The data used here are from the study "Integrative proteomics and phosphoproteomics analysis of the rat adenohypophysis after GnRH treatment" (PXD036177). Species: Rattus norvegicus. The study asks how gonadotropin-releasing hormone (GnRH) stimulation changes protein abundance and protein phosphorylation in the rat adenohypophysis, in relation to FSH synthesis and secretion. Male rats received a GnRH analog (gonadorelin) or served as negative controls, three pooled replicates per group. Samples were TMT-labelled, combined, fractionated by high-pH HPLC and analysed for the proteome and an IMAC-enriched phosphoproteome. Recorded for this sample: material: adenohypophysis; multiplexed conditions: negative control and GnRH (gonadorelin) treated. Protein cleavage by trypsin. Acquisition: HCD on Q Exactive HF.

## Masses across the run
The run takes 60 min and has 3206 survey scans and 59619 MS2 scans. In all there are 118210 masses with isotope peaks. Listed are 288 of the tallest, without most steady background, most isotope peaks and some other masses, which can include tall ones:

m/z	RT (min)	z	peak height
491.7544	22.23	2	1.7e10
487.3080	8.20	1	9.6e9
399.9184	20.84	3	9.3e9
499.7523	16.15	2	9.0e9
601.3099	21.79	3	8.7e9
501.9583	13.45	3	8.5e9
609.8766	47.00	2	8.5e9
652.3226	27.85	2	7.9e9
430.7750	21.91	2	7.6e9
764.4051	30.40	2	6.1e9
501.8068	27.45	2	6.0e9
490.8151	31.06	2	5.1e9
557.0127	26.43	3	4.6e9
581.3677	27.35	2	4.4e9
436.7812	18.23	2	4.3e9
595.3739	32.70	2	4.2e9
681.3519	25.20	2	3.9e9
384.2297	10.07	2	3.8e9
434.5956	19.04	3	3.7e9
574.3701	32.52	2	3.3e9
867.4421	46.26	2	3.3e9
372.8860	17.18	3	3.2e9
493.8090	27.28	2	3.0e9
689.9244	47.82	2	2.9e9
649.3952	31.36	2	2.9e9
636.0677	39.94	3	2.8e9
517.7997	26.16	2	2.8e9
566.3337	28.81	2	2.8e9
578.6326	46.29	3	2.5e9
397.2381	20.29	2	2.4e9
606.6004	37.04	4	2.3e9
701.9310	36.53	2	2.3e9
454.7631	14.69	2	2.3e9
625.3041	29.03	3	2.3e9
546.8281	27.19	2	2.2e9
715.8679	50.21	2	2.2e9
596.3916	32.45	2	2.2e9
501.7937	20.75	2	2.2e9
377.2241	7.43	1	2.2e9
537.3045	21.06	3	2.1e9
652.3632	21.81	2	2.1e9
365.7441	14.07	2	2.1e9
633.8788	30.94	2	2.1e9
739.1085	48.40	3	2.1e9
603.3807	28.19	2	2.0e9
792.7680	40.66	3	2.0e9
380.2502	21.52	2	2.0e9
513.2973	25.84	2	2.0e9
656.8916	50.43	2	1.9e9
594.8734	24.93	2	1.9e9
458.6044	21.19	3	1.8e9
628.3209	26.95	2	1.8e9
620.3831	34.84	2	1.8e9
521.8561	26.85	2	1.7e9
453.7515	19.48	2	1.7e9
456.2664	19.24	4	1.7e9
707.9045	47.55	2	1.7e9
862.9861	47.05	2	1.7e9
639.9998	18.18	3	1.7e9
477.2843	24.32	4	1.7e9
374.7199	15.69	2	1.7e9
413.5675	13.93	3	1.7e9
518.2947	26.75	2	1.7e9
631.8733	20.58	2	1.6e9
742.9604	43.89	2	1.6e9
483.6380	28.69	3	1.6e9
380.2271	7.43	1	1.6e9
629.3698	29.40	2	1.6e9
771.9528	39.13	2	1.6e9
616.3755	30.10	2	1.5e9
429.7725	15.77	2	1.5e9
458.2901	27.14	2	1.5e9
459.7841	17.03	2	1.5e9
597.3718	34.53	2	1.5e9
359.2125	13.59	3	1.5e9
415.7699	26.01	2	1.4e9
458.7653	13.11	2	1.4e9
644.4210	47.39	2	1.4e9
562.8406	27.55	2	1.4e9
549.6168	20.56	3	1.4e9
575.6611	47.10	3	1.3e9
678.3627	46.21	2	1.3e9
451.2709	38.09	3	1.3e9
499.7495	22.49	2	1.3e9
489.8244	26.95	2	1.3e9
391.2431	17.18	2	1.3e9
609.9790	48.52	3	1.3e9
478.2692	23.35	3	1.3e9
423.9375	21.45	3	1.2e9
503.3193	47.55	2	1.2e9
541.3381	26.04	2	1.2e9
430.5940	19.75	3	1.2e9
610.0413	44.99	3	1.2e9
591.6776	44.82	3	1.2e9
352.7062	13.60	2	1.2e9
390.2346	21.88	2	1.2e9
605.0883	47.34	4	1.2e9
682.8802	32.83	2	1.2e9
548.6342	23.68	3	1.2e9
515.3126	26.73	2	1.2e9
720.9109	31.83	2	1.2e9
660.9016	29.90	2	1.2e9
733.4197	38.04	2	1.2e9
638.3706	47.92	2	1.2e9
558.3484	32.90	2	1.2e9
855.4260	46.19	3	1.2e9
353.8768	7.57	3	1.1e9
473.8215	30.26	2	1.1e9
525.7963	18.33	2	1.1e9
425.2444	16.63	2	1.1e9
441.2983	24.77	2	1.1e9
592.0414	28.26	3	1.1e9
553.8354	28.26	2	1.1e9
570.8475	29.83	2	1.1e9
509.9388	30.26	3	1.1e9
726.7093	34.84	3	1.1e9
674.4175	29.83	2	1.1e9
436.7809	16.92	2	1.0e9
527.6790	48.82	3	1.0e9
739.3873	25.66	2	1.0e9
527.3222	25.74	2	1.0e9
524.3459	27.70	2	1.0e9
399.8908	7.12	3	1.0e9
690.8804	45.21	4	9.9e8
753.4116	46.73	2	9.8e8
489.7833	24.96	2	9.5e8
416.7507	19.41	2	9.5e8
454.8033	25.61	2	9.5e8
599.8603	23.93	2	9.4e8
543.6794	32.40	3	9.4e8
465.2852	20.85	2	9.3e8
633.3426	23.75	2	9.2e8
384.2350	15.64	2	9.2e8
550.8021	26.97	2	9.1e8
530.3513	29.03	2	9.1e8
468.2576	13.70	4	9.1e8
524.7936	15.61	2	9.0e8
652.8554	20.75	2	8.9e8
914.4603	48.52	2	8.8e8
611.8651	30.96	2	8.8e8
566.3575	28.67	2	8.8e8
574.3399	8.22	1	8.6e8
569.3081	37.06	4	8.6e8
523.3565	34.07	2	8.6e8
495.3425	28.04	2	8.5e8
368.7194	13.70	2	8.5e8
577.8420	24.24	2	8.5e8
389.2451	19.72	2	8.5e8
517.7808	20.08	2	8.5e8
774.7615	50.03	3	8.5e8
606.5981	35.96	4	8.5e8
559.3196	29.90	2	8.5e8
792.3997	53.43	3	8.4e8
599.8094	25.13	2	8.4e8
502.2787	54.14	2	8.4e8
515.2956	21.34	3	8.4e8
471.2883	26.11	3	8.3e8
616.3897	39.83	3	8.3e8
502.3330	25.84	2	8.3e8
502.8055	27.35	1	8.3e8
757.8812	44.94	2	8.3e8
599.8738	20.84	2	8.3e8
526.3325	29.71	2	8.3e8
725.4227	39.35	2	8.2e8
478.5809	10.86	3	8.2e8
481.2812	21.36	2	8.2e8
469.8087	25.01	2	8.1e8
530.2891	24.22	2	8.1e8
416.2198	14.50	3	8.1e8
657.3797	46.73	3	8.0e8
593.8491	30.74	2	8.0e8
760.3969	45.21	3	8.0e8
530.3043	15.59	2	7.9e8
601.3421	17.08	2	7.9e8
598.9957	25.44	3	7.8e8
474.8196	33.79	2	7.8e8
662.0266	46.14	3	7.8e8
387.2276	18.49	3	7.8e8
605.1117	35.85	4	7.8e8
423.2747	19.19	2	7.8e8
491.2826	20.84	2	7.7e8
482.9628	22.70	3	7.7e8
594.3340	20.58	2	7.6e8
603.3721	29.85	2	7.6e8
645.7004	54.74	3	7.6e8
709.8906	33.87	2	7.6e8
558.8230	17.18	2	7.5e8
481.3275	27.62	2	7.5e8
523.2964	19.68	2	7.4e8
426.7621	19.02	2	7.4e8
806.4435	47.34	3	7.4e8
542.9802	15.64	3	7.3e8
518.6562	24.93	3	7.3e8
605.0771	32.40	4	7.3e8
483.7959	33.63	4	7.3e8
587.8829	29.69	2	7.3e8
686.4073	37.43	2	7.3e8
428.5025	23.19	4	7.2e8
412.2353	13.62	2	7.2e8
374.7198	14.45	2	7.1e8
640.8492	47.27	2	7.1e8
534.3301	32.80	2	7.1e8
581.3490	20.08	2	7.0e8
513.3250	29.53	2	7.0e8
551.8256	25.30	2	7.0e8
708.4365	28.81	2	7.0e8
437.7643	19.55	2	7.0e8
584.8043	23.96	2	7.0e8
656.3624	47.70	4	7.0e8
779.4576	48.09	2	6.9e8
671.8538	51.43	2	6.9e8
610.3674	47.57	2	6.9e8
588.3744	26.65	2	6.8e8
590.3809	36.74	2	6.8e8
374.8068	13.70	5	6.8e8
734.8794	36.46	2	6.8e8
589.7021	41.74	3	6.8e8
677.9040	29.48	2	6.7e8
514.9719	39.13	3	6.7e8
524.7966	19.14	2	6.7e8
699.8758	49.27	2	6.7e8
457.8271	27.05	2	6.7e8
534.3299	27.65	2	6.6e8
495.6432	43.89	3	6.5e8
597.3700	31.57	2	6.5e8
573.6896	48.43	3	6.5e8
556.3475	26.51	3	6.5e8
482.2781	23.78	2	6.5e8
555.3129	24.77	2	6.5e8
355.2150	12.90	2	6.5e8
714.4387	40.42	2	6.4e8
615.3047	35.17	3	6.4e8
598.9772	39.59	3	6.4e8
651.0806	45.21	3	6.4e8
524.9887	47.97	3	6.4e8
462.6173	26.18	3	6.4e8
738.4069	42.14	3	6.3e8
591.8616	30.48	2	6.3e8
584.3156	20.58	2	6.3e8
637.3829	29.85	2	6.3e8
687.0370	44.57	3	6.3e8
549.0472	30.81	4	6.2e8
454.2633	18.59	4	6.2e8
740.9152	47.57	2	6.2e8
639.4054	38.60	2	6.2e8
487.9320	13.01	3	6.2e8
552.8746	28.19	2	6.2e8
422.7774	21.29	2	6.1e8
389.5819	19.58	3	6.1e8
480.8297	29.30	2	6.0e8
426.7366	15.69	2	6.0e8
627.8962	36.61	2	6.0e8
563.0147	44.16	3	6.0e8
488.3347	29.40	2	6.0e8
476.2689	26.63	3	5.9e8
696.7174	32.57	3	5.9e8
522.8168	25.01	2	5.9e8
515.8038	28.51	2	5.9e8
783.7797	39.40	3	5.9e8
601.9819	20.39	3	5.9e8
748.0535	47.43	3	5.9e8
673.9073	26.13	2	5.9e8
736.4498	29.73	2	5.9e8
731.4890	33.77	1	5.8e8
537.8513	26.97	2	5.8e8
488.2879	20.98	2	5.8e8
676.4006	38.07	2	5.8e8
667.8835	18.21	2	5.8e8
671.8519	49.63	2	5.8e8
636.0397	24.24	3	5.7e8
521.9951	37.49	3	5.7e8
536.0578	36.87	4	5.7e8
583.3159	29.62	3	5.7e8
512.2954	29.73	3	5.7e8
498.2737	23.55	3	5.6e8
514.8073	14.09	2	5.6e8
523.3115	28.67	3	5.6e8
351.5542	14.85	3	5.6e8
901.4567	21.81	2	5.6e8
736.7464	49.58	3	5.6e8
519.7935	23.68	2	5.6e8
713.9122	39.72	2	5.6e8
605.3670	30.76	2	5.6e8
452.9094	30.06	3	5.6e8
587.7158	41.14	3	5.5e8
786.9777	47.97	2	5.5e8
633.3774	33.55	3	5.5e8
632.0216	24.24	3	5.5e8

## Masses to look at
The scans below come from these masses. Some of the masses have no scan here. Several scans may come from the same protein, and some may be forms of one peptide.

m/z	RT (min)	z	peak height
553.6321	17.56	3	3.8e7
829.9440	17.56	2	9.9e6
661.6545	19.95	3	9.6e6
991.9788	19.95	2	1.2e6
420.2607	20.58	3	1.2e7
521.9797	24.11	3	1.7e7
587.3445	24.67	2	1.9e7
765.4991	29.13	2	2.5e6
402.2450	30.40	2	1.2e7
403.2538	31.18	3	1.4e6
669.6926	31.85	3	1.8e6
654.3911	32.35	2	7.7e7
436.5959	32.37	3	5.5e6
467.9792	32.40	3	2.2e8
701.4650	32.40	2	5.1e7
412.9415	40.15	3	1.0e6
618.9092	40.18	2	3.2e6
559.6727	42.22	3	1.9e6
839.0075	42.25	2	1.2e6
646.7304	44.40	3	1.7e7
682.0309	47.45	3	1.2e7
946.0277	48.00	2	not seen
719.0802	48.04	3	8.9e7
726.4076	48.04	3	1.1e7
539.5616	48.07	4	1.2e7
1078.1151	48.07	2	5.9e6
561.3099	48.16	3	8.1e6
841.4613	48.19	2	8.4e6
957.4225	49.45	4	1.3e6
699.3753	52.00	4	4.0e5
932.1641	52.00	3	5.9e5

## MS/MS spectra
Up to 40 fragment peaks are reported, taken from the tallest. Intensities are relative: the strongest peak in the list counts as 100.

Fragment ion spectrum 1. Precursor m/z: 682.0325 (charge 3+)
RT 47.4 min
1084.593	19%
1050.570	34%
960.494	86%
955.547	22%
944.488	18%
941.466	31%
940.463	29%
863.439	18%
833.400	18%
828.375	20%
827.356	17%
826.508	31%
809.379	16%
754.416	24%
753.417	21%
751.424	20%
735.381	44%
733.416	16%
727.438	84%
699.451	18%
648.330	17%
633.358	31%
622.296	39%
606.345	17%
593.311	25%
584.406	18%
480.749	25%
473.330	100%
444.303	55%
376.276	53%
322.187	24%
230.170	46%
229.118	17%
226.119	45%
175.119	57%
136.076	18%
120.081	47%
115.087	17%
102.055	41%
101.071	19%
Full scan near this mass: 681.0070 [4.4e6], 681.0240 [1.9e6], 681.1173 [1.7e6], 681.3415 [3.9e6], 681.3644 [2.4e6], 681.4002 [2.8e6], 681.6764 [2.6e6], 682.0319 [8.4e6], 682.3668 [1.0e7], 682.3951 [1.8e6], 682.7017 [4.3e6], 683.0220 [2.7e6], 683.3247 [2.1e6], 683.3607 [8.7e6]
Labelled peaks: {"y1": 175.119, "y5": 622.296, "y6": 735.381, "y7": 863.439, "y8": 960.494, "y8²⁺": 480.749, "b2": 444.303, "b4": 727.438, "b5": 826.508, "b6": 955.547, "b7": 1084.593, "immonium Q": 101.071, "immonium E": 102.055, "cleaved tag": 230.170}
Candidate sequences:
* [TMT6plex]-TLPWVEEPQLSC[Carbamidomethyl]TVR, probability 99%

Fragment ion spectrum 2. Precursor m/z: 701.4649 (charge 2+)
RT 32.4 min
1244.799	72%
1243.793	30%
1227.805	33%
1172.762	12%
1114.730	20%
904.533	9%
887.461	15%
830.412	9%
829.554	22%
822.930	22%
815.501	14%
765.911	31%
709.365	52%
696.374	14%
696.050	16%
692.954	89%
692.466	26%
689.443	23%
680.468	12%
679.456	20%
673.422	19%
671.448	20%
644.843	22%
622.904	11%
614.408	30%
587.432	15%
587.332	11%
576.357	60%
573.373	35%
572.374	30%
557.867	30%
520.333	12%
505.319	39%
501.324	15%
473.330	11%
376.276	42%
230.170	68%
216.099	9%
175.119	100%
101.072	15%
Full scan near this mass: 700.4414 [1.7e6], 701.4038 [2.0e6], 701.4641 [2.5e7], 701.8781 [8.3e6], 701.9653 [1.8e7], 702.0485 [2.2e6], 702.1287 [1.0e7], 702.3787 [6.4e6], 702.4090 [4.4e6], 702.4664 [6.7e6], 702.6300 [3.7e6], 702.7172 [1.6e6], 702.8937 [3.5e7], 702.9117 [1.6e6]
Labelled peaks: {"y1": 175.119, "y5": 573.373, "y7": 815.501, "b1": 587.432, "b3": 829.554, "b5²⁺": 501.324, "b6": 1114.730, "b6²⁺": 557.867, "b7": 1227.805, "b7²⁺": 614.408, "precursor-H2O²⁺": 692.466, "precursor-NH3²⁺": 692.954, "cleaved tag": 230.170}
Candidate sequences:
* [TMT6plex]-K[TMT6plex]LEATLIR, probability 90%

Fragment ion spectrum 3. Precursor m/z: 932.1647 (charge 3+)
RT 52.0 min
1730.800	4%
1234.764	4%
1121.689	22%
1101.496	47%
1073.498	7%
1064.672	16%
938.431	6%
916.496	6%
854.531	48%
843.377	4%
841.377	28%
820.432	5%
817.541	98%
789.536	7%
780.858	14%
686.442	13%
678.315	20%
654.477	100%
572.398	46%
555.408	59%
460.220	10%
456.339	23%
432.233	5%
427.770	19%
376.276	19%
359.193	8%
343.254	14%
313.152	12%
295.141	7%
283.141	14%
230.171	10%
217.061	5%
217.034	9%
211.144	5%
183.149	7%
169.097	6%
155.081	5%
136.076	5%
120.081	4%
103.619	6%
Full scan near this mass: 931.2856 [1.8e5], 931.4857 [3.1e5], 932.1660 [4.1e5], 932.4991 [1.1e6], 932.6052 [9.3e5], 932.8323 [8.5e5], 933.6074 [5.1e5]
Labelled peaks: {"y1": 376.276, "y3": 572.398, "y4": 686.442, "y6": 854.531, "y6²⁺": 427.770, "y8": 1064.672, "y9": 1121.689, "y10": 1234.764, "b4": 678.315, "b5": 841.377, "b6": 938.431, "b7": 1101.496, "b13": 1730.800, "a7": 1073.498, "internal-GP": 155.081, "internal-PA": 169.097, "internal-PL-CO": 183.149, "internal-PL": 211.144, "internal-PAN": 283.141, "internal-PTN-H2O": 295.141, "internal-PTN": 313.152, "internal-PTNF": 460.220, "immonium F": 120.081, "immonium Y": 136.076, "cleaved tag": 230.171}
Candidate sequences:
* [TMT6plex]-AMMDYPYPTNFLGPLPANPVK[TMT6plex], probability 99%

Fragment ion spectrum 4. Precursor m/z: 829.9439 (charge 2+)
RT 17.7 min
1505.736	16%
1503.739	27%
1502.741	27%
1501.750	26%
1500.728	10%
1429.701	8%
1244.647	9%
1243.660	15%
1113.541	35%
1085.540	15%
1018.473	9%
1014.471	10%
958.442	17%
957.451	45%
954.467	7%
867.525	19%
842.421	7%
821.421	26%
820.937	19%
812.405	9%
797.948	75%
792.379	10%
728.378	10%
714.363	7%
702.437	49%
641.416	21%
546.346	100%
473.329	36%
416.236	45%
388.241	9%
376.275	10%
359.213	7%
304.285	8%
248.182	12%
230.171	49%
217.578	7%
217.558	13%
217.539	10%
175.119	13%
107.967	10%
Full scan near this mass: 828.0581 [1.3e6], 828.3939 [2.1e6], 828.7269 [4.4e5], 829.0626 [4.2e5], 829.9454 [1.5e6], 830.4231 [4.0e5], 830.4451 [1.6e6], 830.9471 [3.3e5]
Labelled peaks: {"y1": 376.275, "y2": 473.329, "y4": 641.416, "y6": 867.525, "b1": 359.213, "b5": 792.379, "b7": 1018.473, "b5-CH4SO": 728.378, "precursor-CH4SO²⁺": 797.948, "precursor-H2O²⁺": 820.937, "cleaved tag": 230.171}
Candidate sequences:
* [TMT6plex]-EASM[Oxidation]QPEPAPK[TMT6plex], probability 98%

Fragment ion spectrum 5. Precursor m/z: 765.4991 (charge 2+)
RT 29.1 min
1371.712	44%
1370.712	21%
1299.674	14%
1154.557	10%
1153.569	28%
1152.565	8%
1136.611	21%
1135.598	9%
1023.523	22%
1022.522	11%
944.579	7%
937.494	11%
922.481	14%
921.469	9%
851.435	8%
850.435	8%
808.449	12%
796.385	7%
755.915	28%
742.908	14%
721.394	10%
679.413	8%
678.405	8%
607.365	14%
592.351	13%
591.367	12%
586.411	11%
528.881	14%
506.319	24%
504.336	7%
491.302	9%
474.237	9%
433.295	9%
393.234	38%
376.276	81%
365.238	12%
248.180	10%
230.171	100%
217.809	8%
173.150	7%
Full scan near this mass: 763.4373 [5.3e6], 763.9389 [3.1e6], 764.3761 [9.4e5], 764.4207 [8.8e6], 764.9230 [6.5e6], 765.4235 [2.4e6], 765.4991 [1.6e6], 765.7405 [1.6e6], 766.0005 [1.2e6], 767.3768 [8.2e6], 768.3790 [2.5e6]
Labelled peaks: {"y1": 376.276, "y3": 586.411, "y5²⁺": 528.881, "b2": 474.237, "b4": 944.579, "cleaved tag": 230.171}
Candidate sequences:
* [TMT6plex]-EDIK[TMT6plex]PLK[TMT6plex], probability 75%

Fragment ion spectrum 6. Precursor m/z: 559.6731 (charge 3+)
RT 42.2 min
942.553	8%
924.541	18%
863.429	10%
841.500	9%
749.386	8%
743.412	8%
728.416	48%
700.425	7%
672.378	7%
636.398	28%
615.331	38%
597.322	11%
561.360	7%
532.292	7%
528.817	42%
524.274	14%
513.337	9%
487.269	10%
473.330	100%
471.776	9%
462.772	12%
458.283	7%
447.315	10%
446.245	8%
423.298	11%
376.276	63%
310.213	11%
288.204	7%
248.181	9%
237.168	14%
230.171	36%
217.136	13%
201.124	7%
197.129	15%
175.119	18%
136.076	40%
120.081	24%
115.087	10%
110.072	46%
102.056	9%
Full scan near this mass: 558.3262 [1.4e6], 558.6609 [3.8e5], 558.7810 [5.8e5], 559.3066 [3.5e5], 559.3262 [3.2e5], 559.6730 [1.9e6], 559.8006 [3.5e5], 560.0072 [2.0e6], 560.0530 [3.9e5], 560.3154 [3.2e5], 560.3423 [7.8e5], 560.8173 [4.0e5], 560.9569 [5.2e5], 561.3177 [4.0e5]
Labelled peaks: {"y1": 376.276, "y2": 473.330, "y2²⁺": 237.168, "y3": 636.398, "b5": 615.331, "b6": 728.416, "b7": 841.500, "b8": 942.553, "b5-H2O": 597.322, "b8-H2O": 924.541, "a6": 700.425, "internal-SI": 201.124, "immonium Y": 136.076, "cleaved tag": 230.171}
Candidate sequences:
* [TMT6plex]-SPGGSIITVYPK[TMT6plex], probability 99%

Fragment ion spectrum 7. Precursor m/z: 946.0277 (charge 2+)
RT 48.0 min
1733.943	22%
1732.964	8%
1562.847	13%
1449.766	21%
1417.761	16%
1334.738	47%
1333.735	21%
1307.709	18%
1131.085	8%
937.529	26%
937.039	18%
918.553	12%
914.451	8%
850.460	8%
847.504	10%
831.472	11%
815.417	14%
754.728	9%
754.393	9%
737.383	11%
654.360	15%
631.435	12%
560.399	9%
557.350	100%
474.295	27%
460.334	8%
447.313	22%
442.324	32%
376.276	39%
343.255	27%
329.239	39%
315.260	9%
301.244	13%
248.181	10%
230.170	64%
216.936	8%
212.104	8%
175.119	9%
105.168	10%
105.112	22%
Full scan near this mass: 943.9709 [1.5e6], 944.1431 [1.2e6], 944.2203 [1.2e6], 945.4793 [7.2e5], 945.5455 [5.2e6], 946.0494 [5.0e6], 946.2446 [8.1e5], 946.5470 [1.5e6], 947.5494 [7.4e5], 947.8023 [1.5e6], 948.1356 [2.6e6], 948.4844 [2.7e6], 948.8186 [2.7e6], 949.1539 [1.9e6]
Labelled peaks: {"y1": 376.276, "y4": 737.383, "y5": 850.460, "y10": 1417.761, "b1": 343.255, "b2": 474.295, "b5": 815.417, "a1": 315.260, "cleaved tag": 230.170}
Candidate sequences:
* [TMT6plex]-IMPEDIIINC[Carbamidomethyl]SK[TMT6plex], probability 99%

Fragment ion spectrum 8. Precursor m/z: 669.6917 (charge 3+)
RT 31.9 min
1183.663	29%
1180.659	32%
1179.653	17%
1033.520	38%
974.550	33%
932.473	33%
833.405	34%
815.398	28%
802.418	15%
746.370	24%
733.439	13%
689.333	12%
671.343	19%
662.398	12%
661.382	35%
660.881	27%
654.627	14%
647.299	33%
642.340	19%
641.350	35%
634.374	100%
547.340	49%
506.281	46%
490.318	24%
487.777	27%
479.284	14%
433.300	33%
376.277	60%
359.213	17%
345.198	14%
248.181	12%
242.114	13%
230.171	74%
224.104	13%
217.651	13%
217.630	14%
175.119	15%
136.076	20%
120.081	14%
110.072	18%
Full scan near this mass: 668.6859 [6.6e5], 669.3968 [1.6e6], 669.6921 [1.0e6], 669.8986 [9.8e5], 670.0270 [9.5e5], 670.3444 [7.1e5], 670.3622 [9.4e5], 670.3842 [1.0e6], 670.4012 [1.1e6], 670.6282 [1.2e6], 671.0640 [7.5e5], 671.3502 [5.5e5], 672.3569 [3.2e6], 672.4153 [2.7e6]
Labelled peaks: {"y1": 376.277, "y2": 433.300, "y3": 490.318, "y4": 547.340, "y5": 634.374, "y6": 733.439, "y9": 974.550, "y9²⁺": 487.777, "b4": 647.299, "b5": 746.370, "b6": 833.405, "b7": 932.473, "b8": 1033.520, "b6-H2O": 815.398, "internal-PGS-H2O": 224.104, "internal-PGS": 242.114, "cleaved tag": 230.171}
Candidate sequences:
* [TMT6plex]-MGNDVSVTPGSVSGGGK[TMT6plex], probability 99%

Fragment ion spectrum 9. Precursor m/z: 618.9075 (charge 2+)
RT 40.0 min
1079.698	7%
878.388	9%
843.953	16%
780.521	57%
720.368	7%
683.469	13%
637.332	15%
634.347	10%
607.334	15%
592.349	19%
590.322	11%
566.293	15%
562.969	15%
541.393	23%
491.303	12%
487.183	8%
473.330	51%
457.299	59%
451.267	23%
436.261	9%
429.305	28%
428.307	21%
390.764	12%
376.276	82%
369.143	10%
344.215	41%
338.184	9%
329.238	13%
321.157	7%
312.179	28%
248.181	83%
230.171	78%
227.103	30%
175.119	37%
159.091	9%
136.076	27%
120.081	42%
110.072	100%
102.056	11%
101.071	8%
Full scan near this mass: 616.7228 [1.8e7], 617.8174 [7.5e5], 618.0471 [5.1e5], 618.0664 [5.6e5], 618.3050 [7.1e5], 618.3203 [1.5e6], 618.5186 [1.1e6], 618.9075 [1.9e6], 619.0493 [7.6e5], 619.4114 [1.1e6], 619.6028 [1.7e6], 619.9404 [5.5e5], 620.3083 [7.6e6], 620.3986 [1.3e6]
Labelled peaks: {"y1": 376.276, "y2": 473.330, "y4": 683.469, "y5": 780.521, "y5²⁺": 390.764, "b1": 344.215, "b2": 457.299, "a2": 429.305, "cleaved tag": 230.171}
Candidate sequences:
* [TMT6plex]-NLPPLPK[TMT6plex], probability 99%

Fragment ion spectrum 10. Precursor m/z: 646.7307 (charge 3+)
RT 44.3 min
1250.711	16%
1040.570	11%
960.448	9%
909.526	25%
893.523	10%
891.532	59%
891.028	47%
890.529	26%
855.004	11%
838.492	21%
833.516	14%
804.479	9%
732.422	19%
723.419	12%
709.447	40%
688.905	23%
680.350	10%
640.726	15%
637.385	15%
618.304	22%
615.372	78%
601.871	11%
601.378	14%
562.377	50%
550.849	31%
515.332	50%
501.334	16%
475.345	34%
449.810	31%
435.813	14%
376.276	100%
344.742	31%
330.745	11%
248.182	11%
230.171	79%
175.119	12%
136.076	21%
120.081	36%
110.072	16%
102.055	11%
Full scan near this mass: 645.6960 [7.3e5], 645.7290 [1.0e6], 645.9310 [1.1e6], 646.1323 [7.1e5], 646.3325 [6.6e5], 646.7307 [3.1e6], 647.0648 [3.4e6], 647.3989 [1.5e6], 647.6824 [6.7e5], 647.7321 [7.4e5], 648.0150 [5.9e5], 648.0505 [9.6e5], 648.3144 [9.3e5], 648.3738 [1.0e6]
Labelled peaks: {"y1": 376.276, "y2": 475.345, "y3": 562.377, "y4": 709.447, "y5": 838.492, "y6": 909.526, "y7": 1040.570, "y9": 1250.711, "y10²⁺": 804.479, "b2²⁺": 344.742, "b4²⁺": 449.810, "b5²⁺": 515.332, "b6²⁺": 550.849, "b7²⁺": 615.372, "b8²⁺": 688.905, "b9²⁺": 732.422, "b9-H2O²⁺": 723.419, "precursor-H2O³⁺": 640.726, "immonium E": 102.055, "immonium F": 120.081, "cleaved tag": 230.171}
Candidate sequences:
* [TMT6plex]-TK[TMT6plex]PLMAEFSVK[TMT6plex], probability 99%

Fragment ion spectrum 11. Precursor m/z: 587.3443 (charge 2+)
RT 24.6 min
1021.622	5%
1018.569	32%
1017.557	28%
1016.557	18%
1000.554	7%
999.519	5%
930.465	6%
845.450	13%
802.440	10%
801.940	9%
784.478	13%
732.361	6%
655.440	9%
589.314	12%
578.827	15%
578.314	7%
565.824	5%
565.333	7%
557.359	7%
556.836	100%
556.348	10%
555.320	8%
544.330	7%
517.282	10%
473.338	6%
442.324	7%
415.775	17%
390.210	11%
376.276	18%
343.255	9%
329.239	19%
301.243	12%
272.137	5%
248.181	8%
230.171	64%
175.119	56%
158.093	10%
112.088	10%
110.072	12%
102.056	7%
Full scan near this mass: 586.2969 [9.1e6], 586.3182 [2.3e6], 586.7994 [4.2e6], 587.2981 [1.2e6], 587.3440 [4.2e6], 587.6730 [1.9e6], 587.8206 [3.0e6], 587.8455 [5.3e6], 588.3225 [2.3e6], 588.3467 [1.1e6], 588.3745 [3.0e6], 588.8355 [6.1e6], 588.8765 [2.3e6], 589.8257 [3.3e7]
Labelled peaks: {"y1": 175.119, "y3": 390.210, "y6": 732.361, "y7": 845.450, "b1": 329.239, "b2": 442.324, "b4": 655.440, "b5": 784.478, "y1-NH3": 158.093, "y2-NH3": 272.137, "a1": 301.243, "precursor-NH3²⁺": 578.827, "immonium E": 102.056, "immonium R-NH3": 112.088, "cleaved tag": 230.171}
Candidate sequences:
* [TMT6plex]-VINVETNR, probability 99%

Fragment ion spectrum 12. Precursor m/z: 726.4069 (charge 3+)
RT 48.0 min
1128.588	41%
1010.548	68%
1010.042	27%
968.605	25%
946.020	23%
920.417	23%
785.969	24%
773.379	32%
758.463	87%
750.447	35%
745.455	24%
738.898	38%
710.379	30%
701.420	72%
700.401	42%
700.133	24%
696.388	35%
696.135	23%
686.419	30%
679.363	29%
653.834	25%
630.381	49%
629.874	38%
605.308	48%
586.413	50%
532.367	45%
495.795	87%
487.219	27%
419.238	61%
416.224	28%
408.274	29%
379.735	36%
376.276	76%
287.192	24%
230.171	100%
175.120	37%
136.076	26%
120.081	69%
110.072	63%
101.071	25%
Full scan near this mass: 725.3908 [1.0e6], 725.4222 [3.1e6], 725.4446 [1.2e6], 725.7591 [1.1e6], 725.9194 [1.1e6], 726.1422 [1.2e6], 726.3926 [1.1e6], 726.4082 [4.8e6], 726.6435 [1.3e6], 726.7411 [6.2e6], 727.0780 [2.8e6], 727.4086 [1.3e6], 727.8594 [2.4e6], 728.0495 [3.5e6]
Labelled peaks: {"y1": 376.276, "y3": 532.367, "y5": 758.463, "y5²⁺": 379.735, "y7": 968.605, "y11²⁺": 738.898, "y15²⁺": 946.020, "b1": 287.192, "b4": 630.381, "b5": 701.420, "immonium F": 120.081, "immonium Y": 136.076, "cleaved tag": 230.171}
Candidate sequences:
* [TMT6plex]-GPVFAPPYEPLPEGVK[TMT6plex] with a sodium ion in place of a proton (+21.982 Da); the site is not settled, probability 40%

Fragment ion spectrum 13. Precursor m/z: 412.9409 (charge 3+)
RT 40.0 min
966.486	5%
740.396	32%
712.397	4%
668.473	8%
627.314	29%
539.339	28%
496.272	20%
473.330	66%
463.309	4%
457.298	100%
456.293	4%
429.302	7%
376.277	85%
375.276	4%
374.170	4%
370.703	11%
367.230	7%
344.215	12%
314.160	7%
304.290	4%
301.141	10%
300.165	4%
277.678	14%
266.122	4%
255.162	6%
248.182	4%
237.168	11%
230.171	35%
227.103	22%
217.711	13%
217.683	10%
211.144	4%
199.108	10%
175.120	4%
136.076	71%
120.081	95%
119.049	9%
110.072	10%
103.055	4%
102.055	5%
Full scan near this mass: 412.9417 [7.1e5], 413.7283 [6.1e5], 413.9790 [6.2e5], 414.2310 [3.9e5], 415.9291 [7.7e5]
The same neutral mass as scan 9, at another charge and at about the same time. Recurring here: that scan's b1, b2, y1 and y2.
Labelled peaks: {"y1": 376.277, "y2": 473.330, "y2²⁺": 237.168, "b1": 344.215, "b2": 457.298, "a2": 429.302, "cleaved tag": 230.171}
Candidate sequences:
* [TMT6plex]-NLPPLPK[TMT6plex], probability 90%

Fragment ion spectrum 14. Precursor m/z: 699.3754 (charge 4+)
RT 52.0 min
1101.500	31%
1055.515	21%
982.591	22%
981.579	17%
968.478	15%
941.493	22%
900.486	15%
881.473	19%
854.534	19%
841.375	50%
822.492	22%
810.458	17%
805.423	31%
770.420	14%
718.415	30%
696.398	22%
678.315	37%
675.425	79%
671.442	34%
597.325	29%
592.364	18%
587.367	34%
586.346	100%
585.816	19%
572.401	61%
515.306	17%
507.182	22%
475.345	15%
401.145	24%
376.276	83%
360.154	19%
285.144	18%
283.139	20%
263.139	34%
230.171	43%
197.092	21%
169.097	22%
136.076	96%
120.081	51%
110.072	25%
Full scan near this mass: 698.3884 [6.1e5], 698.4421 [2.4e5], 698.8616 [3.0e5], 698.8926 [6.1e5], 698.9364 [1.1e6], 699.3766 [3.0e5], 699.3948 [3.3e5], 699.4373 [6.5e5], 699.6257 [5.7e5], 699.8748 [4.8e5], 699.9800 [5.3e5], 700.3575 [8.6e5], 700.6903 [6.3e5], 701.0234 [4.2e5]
The same neutral mass as scan 3, at another charge and at about the same time. Recurring here: that scan's b4, b5, b7, y1, y3 and y6.
Labelled peaks: {"y1": 376.276, "y2": 475.345, "y3": 572.401, "y6": 854.534, "b4": 678.315, "b5": 841.375, "b7": 1101.500, "internal-PAN": 283.139, "immonium F": 120.081, "immonium Y": 136.076, "cleaved tag": 230.171}
Candidate sequences:
* [TMT6plex]-AMMDYPYPTNFLGPLPANPVK[TMT6plex], probability 90%

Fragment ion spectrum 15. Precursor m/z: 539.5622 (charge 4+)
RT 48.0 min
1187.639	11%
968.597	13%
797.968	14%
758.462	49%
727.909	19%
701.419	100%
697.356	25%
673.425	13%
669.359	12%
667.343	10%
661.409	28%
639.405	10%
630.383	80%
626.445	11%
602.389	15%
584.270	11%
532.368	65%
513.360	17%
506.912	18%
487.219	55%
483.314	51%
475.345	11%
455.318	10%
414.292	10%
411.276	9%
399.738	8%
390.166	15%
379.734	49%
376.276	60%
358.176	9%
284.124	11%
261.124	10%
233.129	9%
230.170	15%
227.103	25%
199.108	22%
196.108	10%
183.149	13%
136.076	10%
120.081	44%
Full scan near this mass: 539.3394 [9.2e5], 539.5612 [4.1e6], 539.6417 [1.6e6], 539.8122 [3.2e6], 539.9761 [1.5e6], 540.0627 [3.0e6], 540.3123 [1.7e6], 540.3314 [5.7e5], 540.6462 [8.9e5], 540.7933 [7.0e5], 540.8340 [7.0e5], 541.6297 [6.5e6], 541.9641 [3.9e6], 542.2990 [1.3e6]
Labelled peaks: {"y1": 376.276, "y2": 475.345, "y3": 532.368, "y4": 661.409, "y5": 758.462, "y5²⁺": 379.734, "y7": 968.597, "y11²⁺": 727.909, "b3": 483.314, "b4": 630.383, "b5": 701.419, "b9": 1187.639, "a3": 455.318, "a4": 602.389, "a5": 673.425, "internal-EP-CO": 199.108, "internal-EP": 227.103, "internal-PY-CO": 233.129, "internal-PY": 261.124, "internal-PEG": 284.124, "internal-PPY": 358.176, "internal-PYE": 390.166, "internal-PPYE": 487.219, "internal-PPYEP": 584.270, "internal-PPYEPL": 697.356, "immonium F": 120.081, "immonium Y": 136.076, "cleaved tag": 230.170}
Candidate sequences:
* [TMT6plex]-GPVFAPPYEPLPEGVK[TMT6plex], probability 99%

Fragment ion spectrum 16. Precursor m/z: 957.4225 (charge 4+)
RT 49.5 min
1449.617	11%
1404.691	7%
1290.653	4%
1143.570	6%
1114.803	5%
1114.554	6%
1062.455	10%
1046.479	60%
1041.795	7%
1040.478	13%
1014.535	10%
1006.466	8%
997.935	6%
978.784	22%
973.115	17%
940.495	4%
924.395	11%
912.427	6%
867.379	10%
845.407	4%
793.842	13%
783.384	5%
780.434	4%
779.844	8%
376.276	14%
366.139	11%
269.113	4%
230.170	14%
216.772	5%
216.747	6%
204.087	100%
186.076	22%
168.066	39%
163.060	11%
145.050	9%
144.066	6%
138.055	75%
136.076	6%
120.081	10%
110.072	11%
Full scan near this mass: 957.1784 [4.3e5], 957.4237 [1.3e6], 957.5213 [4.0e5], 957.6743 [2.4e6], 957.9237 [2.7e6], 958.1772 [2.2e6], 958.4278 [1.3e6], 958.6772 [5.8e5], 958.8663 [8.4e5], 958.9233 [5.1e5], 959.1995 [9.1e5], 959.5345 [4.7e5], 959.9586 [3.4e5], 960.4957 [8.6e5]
Labelled peaks: {"y1": 376.276, "y6": 940.495, "b4": 783.384, "b5": 912.427, "b6": 1040.478, "b9": 1449.617, "b10²⁺": 793.842, "b11²⁺": 867.379, "b12²⁺": 924.395, "b13²⁺": 997.935, "b14²⁺": 1062.455, "ox HexNAc fragment": 138.055, "ox HexNAc fragment": 144.066, "ox HexNAc-2H2O": 168.066, "ox HexNAc-H2O": 186.076, "ox HexNAc": 204.087, "ox HexHexNAc": 366.139, "Y0³⁺": 978.784, "Y1³⁺": 1046.479, "immonium H": 110.072, "immonium F": 120.081, "immonium Y": 136.076, "cleaved tag": 230.170}
Candidate sequences:
* [TMT6plex]-ENYFEQYMDHFNFESFSN[Glycan:HexNAc2Hex3]K[TMT6plex], probability 90%

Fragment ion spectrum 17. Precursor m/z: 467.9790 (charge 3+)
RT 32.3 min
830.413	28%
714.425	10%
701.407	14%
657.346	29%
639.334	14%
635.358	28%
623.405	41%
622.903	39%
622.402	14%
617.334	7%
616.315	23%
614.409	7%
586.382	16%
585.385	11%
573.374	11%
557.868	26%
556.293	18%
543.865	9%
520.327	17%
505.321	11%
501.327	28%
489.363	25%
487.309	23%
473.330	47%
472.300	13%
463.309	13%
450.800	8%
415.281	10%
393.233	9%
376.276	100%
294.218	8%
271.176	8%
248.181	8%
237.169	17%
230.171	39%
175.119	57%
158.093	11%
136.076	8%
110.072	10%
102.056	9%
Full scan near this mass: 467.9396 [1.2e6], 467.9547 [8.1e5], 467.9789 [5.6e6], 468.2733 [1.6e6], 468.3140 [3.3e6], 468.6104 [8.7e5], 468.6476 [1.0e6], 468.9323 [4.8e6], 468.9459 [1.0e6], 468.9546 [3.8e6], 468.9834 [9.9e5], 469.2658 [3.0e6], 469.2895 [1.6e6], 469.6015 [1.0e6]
Same neutral mass as scan 2, at another charge and at about the same time. Recurring here: that scan's b5²⁺, b6²⁺, b7²⁺, y1 and y5.
Labelled peaks: {"y1": 175.119, "y5": 573.374, "b1²⁺": 294.218, "b3²⁺": 415.281, "b4²⁺": 450.800, "b5²⁺": 501.327, "b6²⁺": 557.868, "b7²⁺": 614.409, "y1-NH3": 158.093, "y2-NH3": 271.176, "immonium E": 102.056, "cleaved tag": 230.171}
Candidate sequences:
* [TMT6plex]-K[TMT6plex]LEATLIR, probability 99%

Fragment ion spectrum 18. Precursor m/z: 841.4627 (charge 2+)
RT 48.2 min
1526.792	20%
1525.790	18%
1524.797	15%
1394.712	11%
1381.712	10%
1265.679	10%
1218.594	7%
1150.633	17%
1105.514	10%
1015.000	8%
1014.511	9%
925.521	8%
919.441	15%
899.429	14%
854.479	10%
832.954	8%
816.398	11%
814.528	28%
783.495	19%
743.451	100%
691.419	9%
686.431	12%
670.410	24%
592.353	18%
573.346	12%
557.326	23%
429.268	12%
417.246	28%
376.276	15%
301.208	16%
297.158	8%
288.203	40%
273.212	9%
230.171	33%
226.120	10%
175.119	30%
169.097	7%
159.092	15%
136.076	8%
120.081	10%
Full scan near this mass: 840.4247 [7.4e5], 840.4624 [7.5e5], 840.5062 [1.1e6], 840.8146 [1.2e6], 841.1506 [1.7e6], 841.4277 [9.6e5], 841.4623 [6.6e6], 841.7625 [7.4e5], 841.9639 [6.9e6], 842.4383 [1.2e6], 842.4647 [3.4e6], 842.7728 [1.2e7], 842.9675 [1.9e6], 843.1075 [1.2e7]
Labelled peaks: {"y1": 175.119, "y2": 288.203, "y3": 417.246, "y7": 899.429, "y12": 1381.712, "b1": 301.208, "b3": 429.268, "b4": 557.326, "b5": 670.410, "b6": 783.495, "b10": 1265.679, "b11": 1394.712, "a1": 273.212, "precursor-NH3²⁺": 832.954, "immonium F": 120.081, "immonium Y": 136.076, "cleaved tag": 230.171}
Candidate sequences:
* [TMT6plex]-AGAQLIGFYDEIR, probability 99%

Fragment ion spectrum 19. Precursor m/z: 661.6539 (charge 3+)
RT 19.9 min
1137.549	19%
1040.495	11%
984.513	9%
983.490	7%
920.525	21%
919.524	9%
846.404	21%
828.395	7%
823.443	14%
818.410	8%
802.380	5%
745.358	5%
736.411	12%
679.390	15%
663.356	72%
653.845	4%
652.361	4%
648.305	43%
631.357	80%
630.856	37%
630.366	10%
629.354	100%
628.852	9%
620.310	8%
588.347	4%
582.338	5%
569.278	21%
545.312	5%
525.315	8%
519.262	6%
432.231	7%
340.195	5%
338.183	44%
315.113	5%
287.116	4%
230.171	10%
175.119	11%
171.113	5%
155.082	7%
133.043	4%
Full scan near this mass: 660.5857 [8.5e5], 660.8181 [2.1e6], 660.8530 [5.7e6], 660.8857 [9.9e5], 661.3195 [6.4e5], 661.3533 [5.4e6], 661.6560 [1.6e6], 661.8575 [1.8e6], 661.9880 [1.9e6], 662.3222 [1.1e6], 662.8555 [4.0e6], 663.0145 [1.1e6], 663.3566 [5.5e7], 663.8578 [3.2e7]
Labelled peaks: {"y1": 175.119, "y5": 525.315, "y6": 582.338, "y7": 679.390, "y7²⁺": 340.195, "y8": 736.411, "y9": 823.443, "y11": 1040.495, "y12": 1137.549, "y12²⁺": 569.278, "b2": 432.231, "b3": 519.262, "b4": 648.305, "b5": 745.358, "b6": 846.404, "b6-H2O": 828.395, "a4": 620.310, "a6": 818.410, "internal-PGC[Carbamidomethyl]": 315.113, "immonium C(cam)": 133.043, "cleaved tag": 230.171}
Candidate sequences:
* [TMT6plex]-SDSEPTPGC[Carbamidomethyl]SGPGPGPVR, probability 99%

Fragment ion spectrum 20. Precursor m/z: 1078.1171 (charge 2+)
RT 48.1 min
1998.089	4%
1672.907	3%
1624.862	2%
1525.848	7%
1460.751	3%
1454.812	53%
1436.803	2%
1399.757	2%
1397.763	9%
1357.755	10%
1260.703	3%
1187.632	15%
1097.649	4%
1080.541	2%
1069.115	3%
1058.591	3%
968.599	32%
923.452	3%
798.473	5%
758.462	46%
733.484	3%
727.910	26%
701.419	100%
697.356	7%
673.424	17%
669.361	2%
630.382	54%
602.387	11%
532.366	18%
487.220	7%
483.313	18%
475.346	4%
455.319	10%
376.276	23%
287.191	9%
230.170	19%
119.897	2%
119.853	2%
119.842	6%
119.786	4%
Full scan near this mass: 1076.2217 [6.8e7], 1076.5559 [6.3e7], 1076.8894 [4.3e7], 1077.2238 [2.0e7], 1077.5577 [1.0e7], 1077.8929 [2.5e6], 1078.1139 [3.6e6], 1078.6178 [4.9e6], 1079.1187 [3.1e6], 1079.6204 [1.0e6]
The same neutral mass as scan 15, at another charge and at about the same time. Shared peaks include that scan's b5, b9, y1, y2, y3, y5, y7 and y11²⁺.
Labelled peaks: {"y1": 376.276, "y2": 475.346, "y3": 532.366, "y5": 758.462, "y7": 968.599, "y8": 1097.649, "y9": 1260.703, "y10": 1357.755, "y11": 1454.812, "y11²⁺": 727.910, "y12": 1525.848, "y13": 1672.907, "b1": 287.191, "b3": 483.313, "b4": 630.382, "b5": 701.419, "b6": 798.473, "b8": 1058.591, "b9": 1187.632, "b11": 1397.763, "y11-H2O": 1436.803, "a3": 455.319, "a4": 602.387, "a5": 673.424, "precursor-H2O²⁺": 1069.115, "internal-PPYE": 487.220, "internal-PPYEPL": 697.356, "cleaved tag": 230.170}
Candidate sequences:
* [TMT6plex]-GPVFAPPYEPLPEGVK[TMT6plex], probability 99%

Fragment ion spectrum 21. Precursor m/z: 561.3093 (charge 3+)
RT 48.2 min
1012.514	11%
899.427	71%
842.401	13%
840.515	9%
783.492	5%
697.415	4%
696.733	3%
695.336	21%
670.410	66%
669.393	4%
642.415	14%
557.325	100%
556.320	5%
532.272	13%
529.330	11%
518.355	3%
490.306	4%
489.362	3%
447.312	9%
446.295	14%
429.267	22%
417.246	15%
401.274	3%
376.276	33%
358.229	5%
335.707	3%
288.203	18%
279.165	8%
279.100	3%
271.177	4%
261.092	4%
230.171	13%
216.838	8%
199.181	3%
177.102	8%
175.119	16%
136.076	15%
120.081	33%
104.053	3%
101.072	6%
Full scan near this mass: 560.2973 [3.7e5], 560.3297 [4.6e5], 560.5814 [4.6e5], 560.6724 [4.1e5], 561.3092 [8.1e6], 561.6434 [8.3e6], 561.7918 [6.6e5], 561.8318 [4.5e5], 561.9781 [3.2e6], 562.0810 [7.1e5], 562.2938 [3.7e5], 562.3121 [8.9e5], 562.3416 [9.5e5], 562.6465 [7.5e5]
Same neutral mass as scan 18, at another charge and at about the same time. Recurring here: scan 18's b3, b4, b5, b6, y1, y2, y3 and y7.
Labelled peaks: {"y1": 175.119, "y2": 288.203, "y3": 417.246, "y4": 532.272, "y5": 695.336, "y6": 842.401, "y7": 899.427, "y8": 1012.514, "b2": 358.229, "b3": 429.267, "b4": 557.325, "b5": 670.410, "b6": 783.492, "b7": 840.515, "y2-NH3": 271.177, "a3": 401.274, "a4": 529.330, "a5": 642.415, "internal-YD": 279.100, "immonium Q": 101.072, "immonium F": 120.081, "immonium Y": 136.076, "cleaved tag": 230.171}
Candidate sequences:
* [TMT6plex]-AGAQLIGFYDEIR, probability 99%

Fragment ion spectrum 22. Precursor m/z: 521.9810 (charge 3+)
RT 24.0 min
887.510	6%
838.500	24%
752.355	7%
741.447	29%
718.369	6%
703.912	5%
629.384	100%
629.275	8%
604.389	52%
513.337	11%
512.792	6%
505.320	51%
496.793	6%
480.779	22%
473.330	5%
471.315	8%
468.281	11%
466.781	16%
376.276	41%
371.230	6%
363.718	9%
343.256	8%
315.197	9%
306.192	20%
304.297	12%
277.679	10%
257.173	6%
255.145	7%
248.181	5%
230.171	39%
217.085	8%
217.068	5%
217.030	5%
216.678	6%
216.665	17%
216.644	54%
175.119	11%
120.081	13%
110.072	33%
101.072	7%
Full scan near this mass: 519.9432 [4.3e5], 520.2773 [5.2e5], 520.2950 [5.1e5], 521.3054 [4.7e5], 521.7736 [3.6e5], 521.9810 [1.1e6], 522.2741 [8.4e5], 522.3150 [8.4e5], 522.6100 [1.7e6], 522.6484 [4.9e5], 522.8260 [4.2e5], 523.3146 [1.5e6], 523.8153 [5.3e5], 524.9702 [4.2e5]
Labelled peaks: {"y1": 376.276, "y2": 505.320, "y3": 604.389, "y4": 741.447, "y4²⁺": 371.230, "y5": 838.500, "y6²⁺": 468.281, "y7²⁺": 496.793, "b1": 343.256, "b2": 471.315, "b4": 629.384, "b7²⁺": 480.779, "immonium Q": 101.072, "immonium H": 110.072, "cleaved tag": 230.171}
Candidate sequences:
* [TMT6plex]-IQTGPPHVEK[TMT6plex], probability 99%

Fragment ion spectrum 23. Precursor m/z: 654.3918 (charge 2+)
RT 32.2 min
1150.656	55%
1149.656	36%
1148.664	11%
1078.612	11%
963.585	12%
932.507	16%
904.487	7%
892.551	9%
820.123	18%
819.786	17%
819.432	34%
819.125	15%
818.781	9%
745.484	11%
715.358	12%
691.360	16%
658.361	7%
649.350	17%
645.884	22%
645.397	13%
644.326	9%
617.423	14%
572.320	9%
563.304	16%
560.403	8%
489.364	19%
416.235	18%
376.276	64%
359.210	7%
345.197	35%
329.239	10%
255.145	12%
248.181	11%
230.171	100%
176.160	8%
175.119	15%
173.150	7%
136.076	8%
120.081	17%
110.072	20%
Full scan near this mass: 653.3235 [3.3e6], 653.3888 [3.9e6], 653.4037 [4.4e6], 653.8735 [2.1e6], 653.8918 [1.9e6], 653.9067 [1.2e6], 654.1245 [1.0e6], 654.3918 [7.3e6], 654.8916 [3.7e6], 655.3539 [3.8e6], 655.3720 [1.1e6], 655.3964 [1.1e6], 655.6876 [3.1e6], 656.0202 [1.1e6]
Labelled peaks: {"y1": 376.276, "y2": 489.364, "y3": 617.423, "y4": 745.484, "y5": 892.551, "y6": 963.585, "b1": 345.197, "b2": 416.235, "b3": 563.304, "b4": 691.360, "b5": 819.432, "b6": 932.507, "precursor-H2O²⁺": 645.397, "precursor-NH3²⁺": 645.884, "immonium F": 120.081, "cleaved tag": 230.171}
Candidate sequences:
* [TMT6plex]-DAFQQIK[TMT6plex], probability 99%

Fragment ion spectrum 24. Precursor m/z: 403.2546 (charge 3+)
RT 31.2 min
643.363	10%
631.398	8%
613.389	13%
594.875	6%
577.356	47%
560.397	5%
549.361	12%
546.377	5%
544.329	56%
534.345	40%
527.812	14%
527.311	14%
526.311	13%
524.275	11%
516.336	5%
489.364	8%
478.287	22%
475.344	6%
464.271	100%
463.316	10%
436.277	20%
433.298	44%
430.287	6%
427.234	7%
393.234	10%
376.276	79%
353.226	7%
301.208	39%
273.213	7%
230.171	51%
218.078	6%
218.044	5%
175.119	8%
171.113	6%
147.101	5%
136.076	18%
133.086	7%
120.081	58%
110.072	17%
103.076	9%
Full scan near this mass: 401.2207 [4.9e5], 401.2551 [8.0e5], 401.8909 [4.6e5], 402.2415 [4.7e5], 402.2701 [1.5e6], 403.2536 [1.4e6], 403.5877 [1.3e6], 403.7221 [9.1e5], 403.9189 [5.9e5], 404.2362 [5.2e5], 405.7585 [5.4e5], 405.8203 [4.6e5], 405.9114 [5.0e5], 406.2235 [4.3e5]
Labelled peaks: {"y1": 376.276, "y2": 433.298, "y3": 534.345, "y4": 631.398, "b1": 301.208, "b2": 464.271, "b3": 577.356, "y3-H2O": 516.336, "y4-H2O": 613.389, "a1": 273.213, "a2": 436.277, "a3": 549.361, "immonium Y": 136.076, "cleaved tag": 230.171}
Candidate sequences:
* [TMT6plex]-AYLPTGK[TMT6plex], probability 99%

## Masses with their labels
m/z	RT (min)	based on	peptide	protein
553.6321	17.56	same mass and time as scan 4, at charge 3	[TMT6plex]-EASM[Oxidation]QPEPAPK[TMT6plex]	Itih5
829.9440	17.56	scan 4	[TMT6plex]-EASM[Oxidation]QPEPAPK[TMT6plex]	Itih5
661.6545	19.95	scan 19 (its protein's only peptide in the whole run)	[TMT6plex]-SDSEPTPGC[Carbamidomethyl]SGPGPGPVR	Tsen15 (rests on one peptide)
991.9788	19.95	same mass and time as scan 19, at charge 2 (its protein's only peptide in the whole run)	[TMT6plex]-SDSEPTPGC[Carbamidomethyl]SGPGPGPVR	Tsen15 (rests on one peptide)
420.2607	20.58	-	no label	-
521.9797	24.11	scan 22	[TMT6plex]-IQTGPPHVEK[TMT6plex]	Oplah
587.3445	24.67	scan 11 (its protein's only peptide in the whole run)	[TMT6plex]-VINVETNR	Ppwd1 (rests on one peptide)
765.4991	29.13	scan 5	[TMT6plex]-EDIK[TMT6plex]PLK[TMT6plex] (uncertain)	Top1, if the peptide is right
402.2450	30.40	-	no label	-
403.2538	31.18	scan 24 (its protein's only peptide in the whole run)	[TMT6plex]-AYLPTGK[TMT6plex]	Atg3 (rests on one peptide)
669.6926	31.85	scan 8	[TMT6plex]-MGNDVSVTPGSVSGGGK[TMT6plex]	Itih5
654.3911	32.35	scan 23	[TMT6plex]-DAFQQIK[TMT6plex]	Dpp7
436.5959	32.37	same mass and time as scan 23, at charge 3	[TMT6plex]-DAFQQIK[TMT6plex]	Dpp7
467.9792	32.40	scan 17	[TMT6plex]-K[TMT6plex]LEATLIR	Dpp7
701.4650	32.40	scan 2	[TMT6plex]-K[TMT6plex]LEATLIR	Dpp7
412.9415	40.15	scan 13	[TMT6plex]-NLPPLPK[TMT6plex]	Itih5
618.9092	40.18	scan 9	[TMT6plex]-NLPPLPK[TMT6plex]	Itih5
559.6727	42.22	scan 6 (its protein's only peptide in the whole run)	[TMT6plex]-SPGGSIITVYPK[TMT6plex]	Man2b2 (rests on one peptide)
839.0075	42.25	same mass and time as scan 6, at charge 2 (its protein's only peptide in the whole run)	[TMT6plex]-SPGGSIITVYPK[TMT6plex]	Man2b2 (rests on one peptide)
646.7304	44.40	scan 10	[TMT6plex]-TK[TMT6plex]PLMAEFSVK[TMT6plex]	Itih5
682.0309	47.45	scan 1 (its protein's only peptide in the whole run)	[TMT6plex]-TLPWVEEPQLSC[Carbamidomethyl]TVR	Clec14a (rests on one peptide)
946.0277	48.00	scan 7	[TMT6plex]-IMPEDIIINC[Carbamidomethyl]SK[TMT6plex]	Top1
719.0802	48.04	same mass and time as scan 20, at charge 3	[TMT6plex]-GPVFAPPYEPLPEGVK[TMT6plex]	Top1
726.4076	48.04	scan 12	[TMT6plex]-GPVFAPPYEPLPEGVK[TMT6plex] and a sodium ion in place of a proton (+21.982 Da), position not fixed by the fragments (only a guess)	Top1, if the peptide is right
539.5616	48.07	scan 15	[TMT6plex]-GPVFAPPYEPLPEGVK[TMT6plex]	Top1
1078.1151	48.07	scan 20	[TMT6plex]-GPVFAPPYEPLPEGVK[TMT6plex]	Top1
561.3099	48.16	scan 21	[TMT6plex]-AGAQLIGFYDEIR	Itih5
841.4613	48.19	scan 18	[TMT6plex]-AGAQLIGFYDEIR	Itih5
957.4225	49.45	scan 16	[TMT6plex]-ENYFEQYMDHFNFESFSN[Glycan:HexNAc2Hex3]K[TMT6plex]	Dpp7
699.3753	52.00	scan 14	[TMT6plex]-AMMDYPYPTNFLGPLPANPVK[TMT6plex]	Dpp7
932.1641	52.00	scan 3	[TMT6plex]-AMMDYPYPTNFLGPLPANPVK[TMT6plex]	Dpp7

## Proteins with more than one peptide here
- Scans 2, 3, 14, 16, 17 and 23: 4 peptides of Dipeptidyl peptidase 2 (Dpp7, Q9EPB1). These scans cover residues 43-61, 232-238, 280-300 and 473-480 of its 500 residues.
- Scans 4, 8, 9, 10, 13, 18 and 21: 5 peptides of Inter-alpha-trypsin inhibitor heavy chain 5 (Itih5, M0RAR2). These scans cover residues 91-101, 332-338, 511-523, 596-612 and 698-708 of its 997 residues.
- Scans 7, 15 and 20: 2 peptides of DNA topoisomerase 1 (Top1, Q9WUL0). These scans cover residues 226-241 and 379-390 of its 767 residues. Scans 5 and 12 may belong here too.